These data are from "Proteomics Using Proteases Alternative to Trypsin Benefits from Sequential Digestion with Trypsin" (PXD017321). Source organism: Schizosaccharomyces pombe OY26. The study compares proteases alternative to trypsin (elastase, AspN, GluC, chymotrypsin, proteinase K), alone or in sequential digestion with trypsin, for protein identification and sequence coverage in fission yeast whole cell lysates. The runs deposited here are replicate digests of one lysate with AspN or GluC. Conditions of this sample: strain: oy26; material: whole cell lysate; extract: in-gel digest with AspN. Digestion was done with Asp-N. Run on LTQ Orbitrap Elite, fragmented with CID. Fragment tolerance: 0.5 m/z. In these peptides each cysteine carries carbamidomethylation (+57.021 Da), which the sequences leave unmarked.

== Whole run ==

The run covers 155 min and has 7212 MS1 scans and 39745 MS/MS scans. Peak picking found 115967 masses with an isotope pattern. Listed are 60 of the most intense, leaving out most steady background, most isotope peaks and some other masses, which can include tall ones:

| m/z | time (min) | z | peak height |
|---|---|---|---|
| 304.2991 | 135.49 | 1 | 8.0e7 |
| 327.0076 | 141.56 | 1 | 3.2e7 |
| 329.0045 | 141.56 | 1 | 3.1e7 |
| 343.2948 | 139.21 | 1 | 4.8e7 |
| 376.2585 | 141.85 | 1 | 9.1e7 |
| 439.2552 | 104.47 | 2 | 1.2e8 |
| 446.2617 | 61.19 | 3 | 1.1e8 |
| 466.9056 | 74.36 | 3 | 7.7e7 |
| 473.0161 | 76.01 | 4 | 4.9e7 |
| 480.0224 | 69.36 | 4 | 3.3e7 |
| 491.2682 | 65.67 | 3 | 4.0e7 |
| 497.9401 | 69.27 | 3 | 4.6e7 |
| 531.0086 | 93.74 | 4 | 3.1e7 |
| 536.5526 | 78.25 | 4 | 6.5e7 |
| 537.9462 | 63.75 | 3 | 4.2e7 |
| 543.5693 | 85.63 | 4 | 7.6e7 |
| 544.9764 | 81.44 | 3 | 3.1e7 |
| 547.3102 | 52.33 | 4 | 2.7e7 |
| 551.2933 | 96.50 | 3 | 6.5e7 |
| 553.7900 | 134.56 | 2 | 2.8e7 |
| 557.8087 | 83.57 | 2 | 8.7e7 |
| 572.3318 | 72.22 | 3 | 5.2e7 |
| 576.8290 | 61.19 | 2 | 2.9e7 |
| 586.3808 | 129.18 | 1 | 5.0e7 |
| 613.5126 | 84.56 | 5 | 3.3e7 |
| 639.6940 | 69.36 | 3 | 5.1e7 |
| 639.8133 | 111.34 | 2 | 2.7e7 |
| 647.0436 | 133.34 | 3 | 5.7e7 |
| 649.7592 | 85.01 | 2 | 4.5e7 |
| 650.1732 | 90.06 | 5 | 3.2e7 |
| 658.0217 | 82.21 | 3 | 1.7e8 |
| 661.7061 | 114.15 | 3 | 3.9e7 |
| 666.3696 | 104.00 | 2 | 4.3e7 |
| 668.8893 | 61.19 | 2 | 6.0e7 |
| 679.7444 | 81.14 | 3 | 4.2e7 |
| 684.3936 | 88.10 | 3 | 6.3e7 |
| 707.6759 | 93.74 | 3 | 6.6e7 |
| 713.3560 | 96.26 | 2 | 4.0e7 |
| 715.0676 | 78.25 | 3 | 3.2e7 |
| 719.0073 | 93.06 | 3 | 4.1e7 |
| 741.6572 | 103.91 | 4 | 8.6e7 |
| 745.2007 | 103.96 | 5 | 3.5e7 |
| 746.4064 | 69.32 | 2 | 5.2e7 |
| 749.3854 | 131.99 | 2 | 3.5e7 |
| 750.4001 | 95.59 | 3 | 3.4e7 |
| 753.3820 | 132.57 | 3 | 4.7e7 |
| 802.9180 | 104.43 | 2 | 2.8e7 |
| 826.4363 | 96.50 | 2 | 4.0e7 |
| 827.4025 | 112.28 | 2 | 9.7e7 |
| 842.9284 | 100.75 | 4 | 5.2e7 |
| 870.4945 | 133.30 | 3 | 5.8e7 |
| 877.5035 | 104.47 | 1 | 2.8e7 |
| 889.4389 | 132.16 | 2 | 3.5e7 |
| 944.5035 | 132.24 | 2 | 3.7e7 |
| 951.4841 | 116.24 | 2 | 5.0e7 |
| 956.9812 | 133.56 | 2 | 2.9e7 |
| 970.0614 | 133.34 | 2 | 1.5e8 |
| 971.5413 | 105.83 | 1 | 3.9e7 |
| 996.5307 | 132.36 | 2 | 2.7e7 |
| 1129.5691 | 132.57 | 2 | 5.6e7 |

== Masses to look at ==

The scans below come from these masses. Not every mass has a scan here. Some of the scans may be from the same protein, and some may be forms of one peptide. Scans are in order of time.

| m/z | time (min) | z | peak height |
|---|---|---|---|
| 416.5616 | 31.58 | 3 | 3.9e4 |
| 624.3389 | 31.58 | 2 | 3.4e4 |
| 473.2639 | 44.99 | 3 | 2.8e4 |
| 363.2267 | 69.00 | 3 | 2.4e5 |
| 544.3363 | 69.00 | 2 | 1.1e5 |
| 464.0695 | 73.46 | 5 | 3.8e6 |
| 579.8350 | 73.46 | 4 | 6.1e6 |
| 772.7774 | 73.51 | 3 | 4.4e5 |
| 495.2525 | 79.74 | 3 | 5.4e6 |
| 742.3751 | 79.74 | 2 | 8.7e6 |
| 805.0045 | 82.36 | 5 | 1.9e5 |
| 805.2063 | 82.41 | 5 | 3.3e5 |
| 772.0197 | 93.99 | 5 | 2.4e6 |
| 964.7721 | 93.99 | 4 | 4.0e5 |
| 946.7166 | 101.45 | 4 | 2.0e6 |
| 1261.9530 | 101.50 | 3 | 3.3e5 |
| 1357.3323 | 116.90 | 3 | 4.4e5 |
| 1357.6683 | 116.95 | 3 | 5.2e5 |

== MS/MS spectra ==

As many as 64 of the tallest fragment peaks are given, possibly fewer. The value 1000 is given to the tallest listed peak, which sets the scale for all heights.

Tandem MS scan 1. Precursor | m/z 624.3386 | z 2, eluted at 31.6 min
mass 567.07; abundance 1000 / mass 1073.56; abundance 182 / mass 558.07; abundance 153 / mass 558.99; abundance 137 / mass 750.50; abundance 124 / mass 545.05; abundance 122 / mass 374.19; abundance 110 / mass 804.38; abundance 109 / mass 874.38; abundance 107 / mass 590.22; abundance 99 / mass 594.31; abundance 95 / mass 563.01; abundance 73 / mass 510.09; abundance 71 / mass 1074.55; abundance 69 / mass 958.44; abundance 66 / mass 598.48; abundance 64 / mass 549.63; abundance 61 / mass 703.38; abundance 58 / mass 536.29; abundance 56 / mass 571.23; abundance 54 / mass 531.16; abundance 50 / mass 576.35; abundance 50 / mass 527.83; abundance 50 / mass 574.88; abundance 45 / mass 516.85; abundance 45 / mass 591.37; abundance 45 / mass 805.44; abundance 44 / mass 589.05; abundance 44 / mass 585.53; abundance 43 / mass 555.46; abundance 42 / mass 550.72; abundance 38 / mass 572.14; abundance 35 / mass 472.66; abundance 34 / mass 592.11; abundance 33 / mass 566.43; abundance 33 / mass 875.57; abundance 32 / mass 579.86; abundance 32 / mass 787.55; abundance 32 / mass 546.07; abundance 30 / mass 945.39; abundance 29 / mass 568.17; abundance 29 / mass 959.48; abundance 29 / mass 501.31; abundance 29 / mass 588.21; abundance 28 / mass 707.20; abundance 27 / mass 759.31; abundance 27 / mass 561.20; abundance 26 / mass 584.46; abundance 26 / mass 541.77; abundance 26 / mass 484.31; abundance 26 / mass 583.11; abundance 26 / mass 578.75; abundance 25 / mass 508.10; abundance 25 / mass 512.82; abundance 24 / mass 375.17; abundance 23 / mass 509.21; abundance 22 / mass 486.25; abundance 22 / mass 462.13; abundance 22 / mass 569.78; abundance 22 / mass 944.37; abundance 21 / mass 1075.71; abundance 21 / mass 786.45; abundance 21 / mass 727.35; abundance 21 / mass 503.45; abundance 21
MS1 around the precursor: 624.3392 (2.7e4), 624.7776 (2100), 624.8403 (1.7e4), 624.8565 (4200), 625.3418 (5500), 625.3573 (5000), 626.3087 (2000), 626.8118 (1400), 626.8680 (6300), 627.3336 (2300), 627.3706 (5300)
Assignment: DTARTISEAKR
How sure: high
Alternative assignments: -
Peak identities:
  567.07 y10++
  1073.56 b10
  374.19 y3
  804.38 y7
  874.38 b8
  590.22 y5
  1074.55 b10 isotope
  703.38 y6
  591.37 y5 isotope
  805.44 y7 isotope
  875.57 b8 isotope
  945.39 b9
  375.17 y3 isotope
  486.25 y4-NH3
  786.45 y7-H2O
  727.35 b7-H2O

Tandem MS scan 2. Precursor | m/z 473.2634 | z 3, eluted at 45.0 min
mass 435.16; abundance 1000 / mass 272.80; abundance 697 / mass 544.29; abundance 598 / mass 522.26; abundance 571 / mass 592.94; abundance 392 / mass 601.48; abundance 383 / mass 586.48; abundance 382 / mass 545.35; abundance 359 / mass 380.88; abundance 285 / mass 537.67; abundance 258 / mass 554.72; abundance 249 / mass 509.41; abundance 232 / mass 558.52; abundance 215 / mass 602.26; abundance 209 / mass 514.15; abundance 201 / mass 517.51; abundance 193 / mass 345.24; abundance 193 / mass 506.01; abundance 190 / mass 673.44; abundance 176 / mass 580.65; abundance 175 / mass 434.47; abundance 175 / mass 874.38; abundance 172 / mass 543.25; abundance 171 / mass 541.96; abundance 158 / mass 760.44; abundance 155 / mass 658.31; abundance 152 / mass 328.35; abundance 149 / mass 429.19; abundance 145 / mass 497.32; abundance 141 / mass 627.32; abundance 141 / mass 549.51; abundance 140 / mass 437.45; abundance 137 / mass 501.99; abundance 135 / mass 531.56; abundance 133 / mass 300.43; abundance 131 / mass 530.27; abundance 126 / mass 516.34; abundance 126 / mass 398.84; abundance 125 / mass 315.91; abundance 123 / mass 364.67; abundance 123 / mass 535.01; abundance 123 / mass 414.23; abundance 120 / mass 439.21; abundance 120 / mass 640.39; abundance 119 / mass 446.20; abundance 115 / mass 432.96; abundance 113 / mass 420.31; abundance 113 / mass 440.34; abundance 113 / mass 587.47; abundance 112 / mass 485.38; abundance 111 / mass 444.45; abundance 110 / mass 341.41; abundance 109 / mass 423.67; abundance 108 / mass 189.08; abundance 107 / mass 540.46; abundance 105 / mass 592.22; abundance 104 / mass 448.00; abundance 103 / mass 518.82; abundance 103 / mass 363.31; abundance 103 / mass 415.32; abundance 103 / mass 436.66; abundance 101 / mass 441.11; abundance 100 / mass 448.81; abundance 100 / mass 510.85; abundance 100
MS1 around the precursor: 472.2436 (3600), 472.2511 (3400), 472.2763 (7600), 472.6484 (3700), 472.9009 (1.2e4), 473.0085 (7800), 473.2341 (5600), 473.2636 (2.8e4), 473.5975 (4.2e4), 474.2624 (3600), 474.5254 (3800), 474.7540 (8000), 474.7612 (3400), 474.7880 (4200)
Against scan 1, the neutral mass is about 170.11 Da heavier. Recurring here: that scan's b8. Shifted by that mass: scan 1's y3 to 544.29 (y5 here), y5 to 760.44 (y7 here).
Assignment: DTARTISEAKRLG
How sure: high
Alternative assignments: -
Peak identities:
  435.16 y12+++
  272.80 y5++
  544.29 y5
  601.48 y11++
  380.88 y7++
  345.24 y3
  673.44 y6
  874.38 b8
  760.44 y7
  658.31 b6
  437.45 y8++
  640.39 b6-H2O
  189.08 y2 or a2

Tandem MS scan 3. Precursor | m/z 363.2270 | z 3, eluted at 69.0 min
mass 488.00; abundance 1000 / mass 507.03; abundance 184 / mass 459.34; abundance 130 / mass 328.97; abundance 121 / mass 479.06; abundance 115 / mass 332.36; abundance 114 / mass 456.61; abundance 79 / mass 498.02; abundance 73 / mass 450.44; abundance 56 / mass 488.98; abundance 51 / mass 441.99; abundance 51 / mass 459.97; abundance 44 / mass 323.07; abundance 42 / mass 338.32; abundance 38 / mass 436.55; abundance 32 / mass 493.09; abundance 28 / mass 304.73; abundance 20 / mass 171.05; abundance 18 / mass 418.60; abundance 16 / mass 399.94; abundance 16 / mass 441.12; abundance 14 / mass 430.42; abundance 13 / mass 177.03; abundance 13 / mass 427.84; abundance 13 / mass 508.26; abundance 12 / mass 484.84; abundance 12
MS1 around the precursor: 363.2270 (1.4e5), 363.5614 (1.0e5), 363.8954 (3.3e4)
Assignment: LGLRVKMLTG
How sure: high
Alternative assignments: -
Peak identities:
  488.00 y9++
  507.03 b9++
  459.34 y8++
  479.06 y9-H2O++
  456.61 b8++
  450.44 y8-H2O++

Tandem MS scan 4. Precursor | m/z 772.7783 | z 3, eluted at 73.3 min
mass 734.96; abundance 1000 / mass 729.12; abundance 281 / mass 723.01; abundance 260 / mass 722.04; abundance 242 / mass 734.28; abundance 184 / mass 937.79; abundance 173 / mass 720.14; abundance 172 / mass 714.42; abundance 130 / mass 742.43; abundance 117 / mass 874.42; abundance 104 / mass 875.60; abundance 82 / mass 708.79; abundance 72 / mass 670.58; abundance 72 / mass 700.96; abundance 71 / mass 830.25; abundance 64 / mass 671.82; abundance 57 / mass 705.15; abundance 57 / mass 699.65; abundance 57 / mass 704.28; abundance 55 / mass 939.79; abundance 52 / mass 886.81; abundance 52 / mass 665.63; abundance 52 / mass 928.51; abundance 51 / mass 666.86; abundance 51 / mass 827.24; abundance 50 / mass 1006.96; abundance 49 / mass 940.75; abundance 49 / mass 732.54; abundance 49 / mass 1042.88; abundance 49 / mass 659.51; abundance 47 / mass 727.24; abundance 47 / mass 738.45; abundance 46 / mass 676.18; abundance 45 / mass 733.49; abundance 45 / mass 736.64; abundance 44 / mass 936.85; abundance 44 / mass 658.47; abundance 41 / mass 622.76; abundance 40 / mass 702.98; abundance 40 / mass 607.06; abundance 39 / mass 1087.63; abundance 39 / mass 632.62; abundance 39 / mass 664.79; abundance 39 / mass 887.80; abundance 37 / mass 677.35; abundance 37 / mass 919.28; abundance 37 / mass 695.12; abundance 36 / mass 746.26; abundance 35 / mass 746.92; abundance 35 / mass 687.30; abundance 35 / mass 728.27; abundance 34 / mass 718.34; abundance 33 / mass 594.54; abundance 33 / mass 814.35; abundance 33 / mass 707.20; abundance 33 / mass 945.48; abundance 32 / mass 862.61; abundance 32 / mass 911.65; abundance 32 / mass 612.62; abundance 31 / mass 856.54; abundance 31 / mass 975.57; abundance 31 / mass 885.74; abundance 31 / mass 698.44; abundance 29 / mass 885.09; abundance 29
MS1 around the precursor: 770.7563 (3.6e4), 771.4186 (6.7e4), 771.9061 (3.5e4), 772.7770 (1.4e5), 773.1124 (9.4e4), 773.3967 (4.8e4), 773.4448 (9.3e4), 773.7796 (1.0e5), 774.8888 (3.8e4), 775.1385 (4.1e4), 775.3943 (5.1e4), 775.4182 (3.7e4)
Against scan 2, this peptide measures about 898.54 Da heavier. The peaks in common include scan 2's b6 and b8. Moved by the same mass, divided by the ion's charge: that scan's y5++ to 722.04 (y13++ here).
Assignment: DTARTISEAKRLGLRVKMLTG
How sure: fairly high
Alternative assignments: -
Peak identities:
  722.04 y13++
  714.42 b19+++
  874.42 b8
  658.47 b6
  1087.63 y10
  945.48 b9

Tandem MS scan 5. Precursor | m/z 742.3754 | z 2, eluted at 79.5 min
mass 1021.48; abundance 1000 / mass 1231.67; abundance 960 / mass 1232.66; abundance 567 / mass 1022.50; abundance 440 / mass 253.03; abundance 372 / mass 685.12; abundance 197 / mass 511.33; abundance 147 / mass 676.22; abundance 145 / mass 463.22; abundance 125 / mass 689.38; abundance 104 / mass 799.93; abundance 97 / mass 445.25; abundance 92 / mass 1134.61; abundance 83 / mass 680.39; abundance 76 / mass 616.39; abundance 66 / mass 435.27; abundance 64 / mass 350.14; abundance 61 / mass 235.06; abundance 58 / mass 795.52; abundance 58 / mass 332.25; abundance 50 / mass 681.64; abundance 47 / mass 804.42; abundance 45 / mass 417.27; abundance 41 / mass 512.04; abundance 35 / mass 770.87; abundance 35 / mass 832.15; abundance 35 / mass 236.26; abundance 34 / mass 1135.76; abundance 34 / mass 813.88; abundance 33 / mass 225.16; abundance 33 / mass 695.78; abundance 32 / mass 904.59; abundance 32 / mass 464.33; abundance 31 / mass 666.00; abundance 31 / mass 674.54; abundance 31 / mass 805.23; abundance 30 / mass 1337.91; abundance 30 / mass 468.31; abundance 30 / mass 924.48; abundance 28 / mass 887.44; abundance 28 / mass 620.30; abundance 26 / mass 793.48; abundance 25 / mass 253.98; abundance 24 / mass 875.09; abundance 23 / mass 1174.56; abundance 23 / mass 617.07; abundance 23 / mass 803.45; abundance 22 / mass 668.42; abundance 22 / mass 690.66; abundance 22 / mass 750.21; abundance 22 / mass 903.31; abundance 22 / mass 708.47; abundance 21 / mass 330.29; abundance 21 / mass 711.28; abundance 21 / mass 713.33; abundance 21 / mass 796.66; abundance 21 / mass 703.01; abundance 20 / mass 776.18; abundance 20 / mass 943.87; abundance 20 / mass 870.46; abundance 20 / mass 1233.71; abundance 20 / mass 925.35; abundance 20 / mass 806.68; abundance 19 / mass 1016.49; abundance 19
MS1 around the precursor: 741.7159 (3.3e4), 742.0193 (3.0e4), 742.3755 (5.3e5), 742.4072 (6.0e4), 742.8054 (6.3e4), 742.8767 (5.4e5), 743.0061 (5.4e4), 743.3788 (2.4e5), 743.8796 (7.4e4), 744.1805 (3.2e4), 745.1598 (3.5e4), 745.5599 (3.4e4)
Assignment: DHPIPEDVLSAYK
How sure: high
Alternative assignments: -
Peak identities:
  1021.48 y9
  1231.67 y11
  1232.66 y11 isotope
  1022.50 y9 isotope
  253.03 b2
  685.12 y12++
  511.33 y9++
  463.22 b4
  689.38 b6
  445.25 b4-H2O
  1134.61 y10
  680.39 y6
  616.39 y11++
  435.27 a4
  350.14 b3
  235.06 b2-H2O
  795.52 y7
  804.42 b7
  1135.76 y10 isotope
  225.16 a2
  464.33 b4 isotope
  805.23 b7 isotope
  468.31 y4
  924.48 y8
  1174.56 b11
  903.31 b8
  796.66 y7 isotope
  925.35 y8 isotope
  1016.49 b9

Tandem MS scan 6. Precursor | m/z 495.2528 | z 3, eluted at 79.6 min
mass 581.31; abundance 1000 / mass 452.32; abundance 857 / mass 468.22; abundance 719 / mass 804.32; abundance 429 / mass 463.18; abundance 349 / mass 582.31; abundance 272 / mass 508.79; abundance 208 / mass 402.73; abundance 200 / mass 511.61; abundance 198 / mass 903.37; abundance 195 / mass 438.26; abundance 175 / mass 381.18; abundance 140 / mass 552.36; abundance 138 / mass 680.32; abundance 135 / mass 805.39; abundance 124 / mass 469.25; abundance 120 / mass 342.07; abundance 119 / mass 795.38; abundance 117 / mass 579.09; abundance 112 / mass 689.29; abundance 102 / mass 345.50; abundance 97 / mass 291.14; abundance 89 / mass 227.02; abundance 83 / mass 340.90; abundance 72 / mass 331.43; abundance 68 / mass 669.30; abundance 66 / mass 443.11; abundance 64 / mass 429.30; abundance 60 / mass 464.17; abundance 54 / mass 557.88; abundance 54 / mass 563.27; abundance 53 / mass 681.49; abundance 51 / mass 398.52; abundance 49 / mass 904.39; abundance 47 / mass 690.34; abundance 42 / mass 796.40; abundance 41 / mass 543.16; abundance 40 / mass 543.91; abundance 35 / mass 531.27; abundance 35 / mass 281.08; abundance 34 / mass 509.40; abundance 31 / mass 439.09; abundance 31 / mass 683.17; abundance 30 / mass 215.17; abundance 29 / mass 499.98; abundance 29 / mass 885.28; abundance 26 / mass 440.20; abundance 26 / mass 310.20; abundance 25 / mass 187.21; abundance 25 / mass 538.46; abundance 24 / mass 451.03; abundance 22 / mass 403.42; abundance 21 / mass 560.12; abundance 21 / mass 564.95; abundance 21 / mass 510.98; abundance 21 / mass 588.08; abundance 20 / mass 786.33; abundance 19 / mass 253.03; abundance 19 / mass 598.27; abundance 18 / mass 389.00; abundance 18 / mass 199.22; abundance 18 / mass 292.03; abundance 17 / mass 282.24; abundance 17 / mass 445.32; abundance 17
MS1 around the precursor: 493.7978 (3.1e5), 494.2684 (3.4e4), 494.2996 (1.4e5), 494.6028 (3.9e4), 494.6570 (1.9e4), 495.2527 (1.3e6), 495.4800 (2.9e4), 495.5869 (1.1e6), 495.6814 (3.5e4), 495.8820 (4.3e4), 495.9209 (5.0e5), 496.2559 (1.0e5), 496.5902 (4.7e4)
Same neutral mass as scan 5, in a different charge state and at about the same time. Recurring here: that scan's b4, b6, b7, b8, y4, y6, y7 and y9++.
Assignment: DHPIPEDVLSAYK
How sure: high
Alternative assignments: -
Peak identities:
  581.31 y5
  452.32 b8++
  468.22 y4
  804.32 b7
  463.18 b4
  582.31 y5 isotope
  508.79 b9++
  402.73 b7++
  511.61 y9++
  903.37 b8
  381.18 y3
  552.36 b10++
  680.32 y6
  805.39 b7 isotope
  469.25 y4 isotope
  795.38 y7
  689.29 b6
  345.50 b6++
  291.14 y5++
  340.90 y6++
  669.30 b12++
  464.17 b4 isotope
  563.27 y5-H2O
  681.49 y6 isotope
  904.39 b8 isotope
  690.34 b6 isotope
  796.40 y7 isotope
  310.20 y2
  253.03 b2

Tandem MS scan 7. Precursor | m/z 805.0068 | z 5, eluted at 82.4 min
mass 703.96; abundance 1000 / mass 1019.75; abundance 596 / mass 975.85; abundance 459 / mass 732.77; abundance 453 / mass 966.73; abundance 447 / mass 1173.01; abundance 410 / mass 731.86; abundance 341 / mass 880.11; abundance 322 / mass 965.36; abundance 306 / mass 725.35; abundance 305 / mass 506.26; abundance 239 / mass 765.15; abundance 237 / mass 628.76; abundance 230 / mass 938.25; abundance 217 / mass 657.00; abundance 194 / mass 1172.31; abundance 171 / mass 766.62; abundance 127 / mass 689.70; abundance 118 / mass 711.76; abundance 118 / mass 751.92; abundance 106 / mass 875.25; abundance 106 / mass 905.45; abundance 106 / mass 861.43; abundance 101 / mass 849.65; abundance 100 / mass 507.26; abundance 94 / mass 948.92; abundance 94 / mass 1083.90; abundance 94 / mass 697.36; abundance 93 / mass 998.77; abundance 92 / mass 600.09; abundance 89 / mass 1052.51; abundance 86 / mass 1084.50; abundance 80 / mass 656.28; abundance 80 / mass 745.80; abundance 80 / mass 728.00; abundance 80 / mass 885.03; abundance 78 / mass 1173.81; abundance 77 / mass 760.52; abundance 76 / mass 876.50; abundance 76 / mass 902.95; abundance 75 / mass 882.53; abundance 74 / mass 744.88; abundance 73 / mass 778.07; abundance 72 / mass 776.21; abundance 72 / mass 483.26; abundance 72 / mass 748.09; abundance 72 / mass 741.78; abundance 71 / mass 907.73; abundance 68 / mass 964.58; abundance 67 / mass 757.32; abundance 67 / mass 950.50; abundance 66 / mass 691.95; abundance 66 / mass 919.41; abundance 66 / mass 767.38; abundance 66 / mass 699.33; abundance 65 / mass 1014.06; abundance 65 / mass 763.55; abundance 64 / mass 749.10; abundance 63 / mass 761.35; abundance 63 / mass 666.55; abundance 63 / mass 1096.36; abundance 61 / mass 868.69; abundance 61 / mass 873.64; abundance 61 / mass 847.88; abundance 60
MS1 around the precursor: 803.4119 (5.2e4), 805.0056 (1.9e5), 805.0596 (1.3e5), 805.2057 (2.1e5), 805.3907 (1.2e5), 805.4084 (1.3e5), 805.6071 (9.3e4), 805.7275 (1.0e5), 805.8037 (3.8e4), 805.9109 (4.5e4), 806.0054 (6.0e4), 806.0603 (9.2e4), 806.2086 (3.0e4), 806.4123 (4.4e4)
Assignment: DLASRGYRSLGVARKIEGQHWEIMGIMPCSDPPRH picked at isotope +1
How sure: fairly high
Alternative assignments: -
Peak identities:
  975.85 b26+++
  732.77 b20+++
  965.36 y8
  506.26 y4
  1172.31 b31+++
  751.92 b14++
  875.25 b23+++
  507.26 y4 isotope
  948.92 y24+++
  919.41 b8
  763.55 b7
  1096.36 y9

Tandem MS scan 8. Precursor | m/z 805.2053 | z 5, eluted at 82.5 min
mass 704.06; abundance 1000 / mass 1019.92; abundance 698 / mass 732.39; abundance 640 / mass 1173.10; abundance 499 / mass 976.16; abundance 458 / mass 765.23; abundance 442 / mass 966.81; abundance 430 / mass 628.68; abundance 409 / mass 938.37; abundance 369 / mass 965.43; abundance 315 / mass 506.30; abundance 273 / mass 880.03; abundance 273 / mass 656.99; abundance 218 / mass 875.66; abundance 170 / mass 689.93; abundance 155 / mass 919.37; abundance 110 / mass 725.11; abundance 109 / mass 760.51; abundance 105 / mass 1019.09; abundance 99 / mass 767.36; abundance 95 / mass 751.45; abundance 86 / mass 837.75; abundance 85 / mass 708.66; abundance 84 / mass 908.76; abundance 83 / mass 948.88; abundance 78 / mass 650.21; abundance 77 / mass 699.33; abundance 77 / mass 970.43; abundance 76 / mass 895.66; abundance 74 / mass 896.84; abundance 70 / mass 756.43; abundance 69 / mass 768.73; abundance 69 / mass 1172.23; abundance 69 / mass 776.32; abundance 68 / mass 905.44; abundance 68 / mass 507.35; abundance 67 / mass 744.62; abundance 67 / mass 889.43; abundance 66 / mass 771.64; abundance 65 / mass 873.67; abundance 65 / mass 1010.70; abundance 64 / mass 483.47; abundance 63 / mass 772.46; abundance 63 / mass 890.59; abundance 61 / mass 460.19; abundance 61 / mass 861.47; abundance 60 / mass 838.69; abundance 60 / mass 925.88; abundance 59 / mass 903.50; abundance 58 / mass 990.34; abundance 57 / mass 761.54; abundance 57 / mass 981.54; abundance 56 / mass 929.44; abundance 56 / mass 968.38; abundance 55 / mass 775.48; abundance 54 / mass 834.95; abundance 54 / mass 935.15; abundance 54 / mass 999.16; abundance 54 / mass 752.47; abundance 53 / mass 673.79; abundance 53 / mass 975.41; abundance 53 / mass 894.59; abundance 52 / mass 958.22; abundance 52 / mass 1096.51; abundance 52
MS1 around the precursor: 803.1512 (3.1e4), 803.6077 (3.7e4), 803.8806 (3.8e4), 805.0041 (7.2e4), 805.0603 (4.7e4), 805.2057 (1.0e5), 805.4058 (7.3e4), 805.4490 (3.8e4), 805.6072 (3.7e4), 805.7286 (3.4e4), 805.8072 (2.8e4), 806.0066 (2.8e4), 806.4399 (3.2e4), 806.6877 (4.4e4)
Assignment: DLASRGYRSLGVARKIEGQHWEIMGIMPCSDPPRH picked at isotope +2
How sure: fairly high
Alternative assignments: -
Peak identities:
  732.39 b20+++
  965.43 y8
  506.30 y4
  919.37 b8
  837.75 b22+++
  507.35 y4 isotope
  1096.51 y9

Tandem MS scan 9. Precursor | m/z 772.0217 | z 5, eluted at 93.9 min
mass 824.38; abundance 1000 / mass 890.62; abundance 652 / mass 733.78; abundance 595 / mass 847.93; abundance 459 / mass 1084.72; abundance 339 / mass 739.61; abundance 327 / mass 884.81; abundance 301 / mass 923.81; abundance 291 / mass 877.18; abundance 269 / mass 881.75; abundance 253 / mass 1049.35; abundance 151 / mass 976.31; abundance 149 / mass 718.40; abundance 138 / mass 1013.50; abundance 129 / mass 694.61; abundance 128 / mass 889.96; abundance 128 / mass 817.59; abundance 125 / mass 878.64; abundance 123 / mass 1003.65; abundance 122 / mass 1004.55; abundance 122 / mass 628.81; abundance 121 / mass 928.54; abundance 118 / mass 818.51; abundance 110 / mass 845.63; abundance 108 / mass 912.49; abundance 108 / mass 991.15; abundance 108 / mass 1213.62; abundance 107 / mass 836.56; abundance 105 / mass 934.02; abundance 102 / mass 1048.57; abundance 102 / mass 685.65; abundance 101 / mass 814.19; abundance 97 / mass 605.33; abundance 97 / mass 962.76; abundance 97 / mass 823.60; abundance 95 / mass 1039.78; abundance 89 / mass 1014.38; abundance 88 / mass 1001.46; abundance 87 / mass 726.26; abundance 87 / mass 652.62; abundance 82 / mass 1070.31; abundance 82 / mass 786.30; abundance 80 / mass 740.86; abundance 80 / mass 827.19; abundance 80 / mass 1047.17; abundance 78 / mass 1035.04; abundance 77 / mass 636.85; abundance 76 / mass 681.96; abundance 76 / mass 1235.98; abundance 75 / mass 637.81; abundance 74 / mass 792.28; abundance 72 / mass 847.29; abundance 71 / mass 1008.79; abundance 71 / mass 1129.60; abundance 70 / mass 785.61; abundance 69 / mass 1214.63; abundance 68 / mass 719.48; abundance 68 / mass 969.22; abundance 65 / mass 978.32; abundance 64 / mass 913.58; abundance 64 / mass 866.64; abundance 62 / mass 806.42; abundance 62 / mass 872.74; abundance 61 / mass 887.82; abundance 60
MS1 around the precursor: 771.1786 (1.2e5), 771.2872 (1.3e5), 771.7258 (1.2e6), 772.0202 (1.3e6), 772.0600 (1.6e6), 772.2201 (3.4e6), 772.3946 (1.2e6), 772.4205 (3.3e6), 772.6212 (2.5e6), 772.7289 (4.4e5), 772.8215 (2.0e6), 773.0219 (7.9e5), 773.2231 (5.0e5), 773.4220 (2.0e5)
Assignment: DPVSKKVTAYVQAPDGTRITCVKGAPLWVLKTVEE
How sure: fairly high
Alternative assignments: -
Peak identities:
  890.62 y24+++
  847.93 y23+++
  1084.72 b30+++
  718.40 y6
  817.59 y7
  1003.65 y8
  1213.62 y10
  605.33 y5
  1001.46 y27+++
  1214.63 y10 isotope
  719.48 y6 isotope

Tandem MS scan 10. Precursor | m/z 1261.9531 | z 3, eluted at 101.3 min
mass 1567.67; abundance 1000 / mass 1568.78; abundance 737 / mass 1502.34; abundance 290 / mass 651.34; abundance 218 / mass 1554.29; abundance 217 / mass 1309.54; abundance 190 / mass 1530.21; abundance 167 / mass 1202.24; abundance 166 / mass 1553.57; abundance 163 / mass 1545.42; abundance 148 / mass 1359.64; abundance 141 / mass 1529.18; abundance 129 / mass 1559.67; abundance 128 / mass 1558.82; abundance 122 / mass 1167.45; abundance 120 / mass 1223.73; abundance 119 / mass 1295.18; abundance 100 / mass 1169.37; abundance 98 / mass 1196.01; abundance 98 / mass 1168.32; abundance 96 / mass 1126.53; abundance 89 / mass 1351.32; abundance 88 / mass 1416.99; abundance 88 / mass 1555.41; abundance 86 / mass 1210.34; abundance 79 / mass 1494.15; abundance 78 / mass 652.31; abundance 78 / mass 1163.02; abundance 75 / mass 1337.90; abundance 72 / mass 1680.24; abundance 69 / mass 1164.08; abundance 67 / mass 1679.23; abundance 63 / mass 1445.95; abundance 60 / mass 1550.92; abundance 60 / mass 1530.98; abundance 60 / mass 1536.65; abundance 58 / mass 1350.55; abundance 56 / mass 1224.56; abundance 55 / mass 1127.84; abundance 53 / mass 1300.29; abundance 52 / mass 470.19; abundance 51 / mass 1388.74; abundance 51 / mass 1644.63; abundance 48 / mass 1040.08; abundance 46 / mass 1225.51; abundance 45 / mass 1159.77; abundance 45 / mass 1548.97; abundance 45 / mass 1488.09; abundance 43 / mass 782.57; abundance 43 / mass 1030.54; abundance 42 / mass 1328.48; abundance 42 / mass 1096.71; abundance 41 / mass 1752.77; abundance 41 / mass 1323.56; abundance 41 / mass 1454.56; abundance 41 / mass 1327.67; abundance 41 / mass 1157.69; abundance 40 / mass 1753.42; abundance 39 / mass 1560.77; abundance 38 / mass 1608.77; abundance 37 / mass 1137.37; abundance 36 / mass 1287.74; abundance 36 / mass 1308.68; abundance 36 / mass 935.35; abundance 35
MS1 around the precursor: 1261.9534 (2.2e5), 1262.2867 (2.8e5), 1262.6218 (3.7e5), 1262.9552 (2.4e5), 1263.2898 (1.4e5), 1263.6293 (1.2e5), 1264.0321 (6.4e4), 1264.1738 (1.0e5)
Assignment: DIAKETARQLGMGTNIYNAERLGLTGGGNMPGSEVY
How sure: fairly high
Alternative assignments: -
Peak identities:
  1567.67 b30++
  651.34 y6
  1359.64 b25++
  1167.45 b21++
  1223.73 b22++ or y35+++
  1126.53 b10
  652.31 y6 isotope
  1308.68 b24++
  935.35 y9-H2O

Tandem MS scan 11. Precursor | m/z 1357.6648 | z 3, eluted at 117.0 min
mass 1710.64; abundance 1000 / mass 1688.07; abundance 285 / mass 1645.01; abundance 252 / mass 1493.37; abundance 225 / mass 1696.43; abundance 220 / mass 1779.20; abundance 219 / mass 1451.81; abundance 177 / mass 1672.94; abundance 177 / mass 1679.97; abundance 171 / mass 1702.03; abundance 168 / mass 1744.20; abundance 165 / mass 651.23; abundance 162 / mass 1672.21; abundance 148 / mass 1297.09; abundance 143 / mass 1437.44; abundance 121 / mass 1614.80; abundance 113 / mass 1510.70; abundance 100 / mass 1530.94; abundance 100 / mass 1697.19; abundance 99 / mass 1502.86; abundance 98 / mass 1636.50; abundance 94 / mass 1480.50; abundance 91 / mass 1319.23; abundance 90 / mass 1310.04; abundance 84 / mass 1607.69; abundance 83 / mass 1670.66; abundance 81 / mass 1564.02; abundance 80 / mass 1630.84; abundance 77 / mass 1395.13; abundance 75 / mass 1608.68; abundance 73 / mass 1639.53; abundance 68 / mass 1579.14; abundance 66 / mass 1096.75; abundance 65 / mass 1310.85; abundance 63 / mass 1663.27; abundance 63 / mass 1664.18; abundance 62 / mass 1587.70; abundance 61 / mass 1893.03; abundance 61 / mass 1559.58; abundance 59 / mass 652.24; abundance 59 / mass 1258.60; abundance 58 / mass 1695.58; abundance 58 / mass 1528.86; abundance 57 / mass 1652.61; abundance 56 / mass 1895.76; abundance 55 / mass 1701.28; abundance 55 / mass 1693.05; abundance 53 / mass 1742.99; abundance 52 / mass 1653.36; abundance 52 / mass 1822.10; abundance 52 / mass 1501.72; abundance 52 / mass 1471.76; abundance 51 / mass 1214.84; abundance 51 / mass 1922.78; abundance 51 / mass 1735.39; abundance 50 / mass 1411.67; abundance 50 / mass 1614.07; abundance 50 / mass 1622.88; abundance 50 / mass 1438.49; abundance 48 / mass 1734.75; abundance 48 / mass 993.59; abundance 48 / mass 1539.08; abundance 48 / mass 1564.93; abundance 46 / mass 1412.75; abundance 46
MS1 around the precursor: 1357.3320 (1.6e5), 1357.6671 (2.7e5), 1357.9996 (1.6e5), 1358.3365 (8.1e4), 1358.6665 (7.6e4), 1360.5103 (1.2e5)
Assignment: DAVDIAKETARQLGMGTN[Deamidated]IYNAERLGLTGGGNMPGSEVY picked at isotope +1
How sure: very low
Alternative assignments: DAVDIAKETARQLGMGTNIYN[Deamidated]AERLGLTGGGNMPGSEVY picked at isotope +1 (very low); DAVDIAKETARQLGMGTNIYNAERLGLTGGGN[Deamidated]MPGSEVY picked at isotope +1 (very low); DAVDIAKETARQ[Deamidated]LGMGTNIYNAERLGLTGGGNMPGSEVY picked at isotope +1 (very low)
Peak identities, assuming the first:
  1710.64 b33++
  1645.01 b32++
  1493.37 b28-H2O++
  1779.20 y34++
  1451.81 b27++ or y15
  651.23 y6
  1297.09 b38+++
  1614.80 y31++
  1530.94 b29++
  1319.23 y38+++
  1310.04 b24++
  1607.69 y16
  1564.02 y30++
  1395.13 b26++
  1608.68 y16 isotope
  1587.70 b31++
  1893.03 y36++
  1559.58 b30++
  652.24 y6 isotope
  1528.86 y29++
  1701.28 b33-H2O++
  1411.67 b13
  993.59 b19++
  1412.75 b13 isotope

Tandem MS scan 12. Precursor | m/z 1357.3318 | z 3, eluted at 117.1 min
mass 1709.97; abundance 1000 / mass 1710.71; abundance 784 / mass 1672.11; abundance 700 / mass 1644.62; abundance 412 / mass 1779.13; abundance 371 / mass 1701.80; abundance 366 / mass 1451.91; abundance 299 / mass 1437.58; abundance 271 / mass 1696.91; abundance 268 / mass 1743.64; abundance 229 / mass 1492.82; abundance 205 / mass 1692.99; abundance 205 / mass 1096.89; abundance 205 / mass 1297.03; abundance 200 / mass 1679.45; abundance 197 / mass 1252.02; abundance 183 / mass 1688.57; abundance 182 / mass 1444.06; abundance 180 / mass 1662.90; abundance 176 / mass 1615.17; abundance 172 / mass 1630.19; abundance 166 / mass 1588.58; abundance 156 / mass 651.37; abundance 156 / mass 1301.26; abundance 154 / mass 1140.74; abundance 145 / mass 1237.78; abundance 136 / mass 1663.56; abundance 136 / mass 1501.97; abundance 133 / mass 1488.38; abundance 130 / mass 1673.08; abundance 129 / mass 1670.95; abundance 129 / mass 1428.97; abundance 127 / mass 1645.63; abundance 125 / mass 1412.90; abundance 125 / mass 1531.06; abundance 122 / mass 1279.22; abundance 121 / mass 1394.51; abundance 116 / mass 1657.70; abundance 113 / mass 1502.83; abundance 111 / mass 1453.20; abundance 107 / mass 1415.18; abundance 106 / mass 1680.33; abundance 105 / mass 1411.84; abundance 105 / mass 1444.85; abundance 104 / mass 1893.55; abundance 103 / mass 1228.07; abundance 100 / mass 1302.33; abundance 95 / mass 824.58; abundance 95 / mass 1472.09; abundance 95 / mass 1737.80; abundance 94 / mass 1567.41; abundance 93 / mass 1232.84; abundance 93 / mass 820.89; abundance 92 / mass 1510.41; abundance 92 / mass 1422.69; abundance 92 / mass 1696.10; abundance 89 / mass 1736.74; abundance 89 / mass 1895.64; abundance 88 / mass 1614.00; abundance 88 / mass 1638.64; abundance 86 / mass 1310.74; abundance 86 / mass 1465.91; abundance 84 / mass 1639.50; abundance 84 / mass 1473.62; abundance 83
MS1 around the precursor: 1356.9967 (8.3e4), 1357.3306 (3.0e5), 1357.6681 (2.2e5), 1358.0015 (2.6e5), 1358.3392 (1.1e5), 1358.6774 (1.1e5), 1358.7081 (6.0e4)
Assignment: DAVDIAKETARQLGMGTNIYNAERLGLTGGGNMPGSEVY picked at isotope +1
How sure: very low
Alternative assignments: DAVDIAKETARQLGMGTNIYNAERLGLTGGGN[Deamidated]MPGSEVY (very low); DAVDIAKETARQLGMGTN[Deamidated]IYNAERLGLTGGGNMPGSEVY (very low)
Peak identities, assuming the first:
  1709.97 b33++
  1644.62 b32++
  1492.82 b28-H2O++
  1096.89 b32+++
  651.37 y6
  1501.97 b28++
  1411.84 b13
  1737.80 y17 isotope
  1736.74 y17

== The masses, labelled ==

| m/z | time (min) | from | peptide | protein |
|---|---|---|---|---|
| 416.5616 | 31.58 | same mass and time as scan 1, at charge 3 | DTARTISEAKR | pma1 |
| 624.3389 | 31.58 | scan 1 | DTARTISEAKR | pma1 |
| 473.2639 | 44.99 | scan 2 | DTARTISEAKRLG | pma1 |
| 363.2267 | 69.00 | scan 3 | LGLRVKMLTG | pma1 |
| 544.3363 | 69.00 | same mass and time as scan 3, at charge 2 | LGLRVKMLTG | pma1 |
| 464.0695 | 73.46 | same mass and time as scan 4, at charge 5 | DTARTISEAKRLGLRVKMLTG | pma1 |
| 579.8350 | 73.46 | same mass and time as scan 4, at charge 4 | DTARTISEAKRLGLRVKMLTG | pma1 |
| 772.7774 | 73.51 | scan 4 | DTARTISEAKRLGLRVKMLTG | pma1 |
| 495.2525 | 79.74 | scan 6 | DHPIPEDVLSAYK | pma1 |
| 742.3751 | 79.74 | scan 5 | DHPIPEDVLSAYK | pma1 |
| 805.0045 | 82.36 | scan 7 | DLASRGYRSLGVARKIEGQHWEIMGIMPCSDPPRH picked at isotope +1 | pma1 |
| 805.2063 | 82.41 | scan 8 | DLASRGYRSLGVARKIEGQHWEIMGIMPCSDPPRH picked at isotope +2 | pma1 |
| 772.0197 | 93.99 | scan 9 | DPVSKKVTAYVQAPDGTRITCVKGAPLWVLKTVEE | pma1 |
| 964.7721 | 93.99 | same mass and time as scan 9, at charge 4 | DPVSKKVTAYVQAPDGTRITCVKGAPLWVLKTVEE | pma1 |
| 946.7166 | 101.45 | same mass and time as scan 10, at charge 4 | DIAKETARQLGMGTNIYNAERLGLTGGGNMPGSEVY | pma1 |
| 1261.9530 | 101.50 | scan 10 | DIAKETARQLGMGTNIYNAERLGLTGGGNMPGSEVY | pma1 |
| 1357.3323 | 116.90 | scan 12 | DAVDIAKETARQLGMGTNIYNAERLGLTGGGNMPGSEVY picked at isotope +1 (only a guess) | pma1, if the peptide is right |
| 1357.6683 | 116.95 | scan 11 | DAVDIAKETARQLGMGTN[Deamidated]IYNAERLGLTGGGNMPGSEVY picked at isotope +1 (uncertain) | pma1 |

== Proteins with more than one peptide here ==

- Scans 1, 2, 3, 4, 5, 6, 7, 8, 9, 10 and 11: 9 peptides of Plasma membrane ATPase 1 (pma1, P09627). These scans cover residues 450-497 and 502-596 of its 919 residues. Scan 12 may belong here too.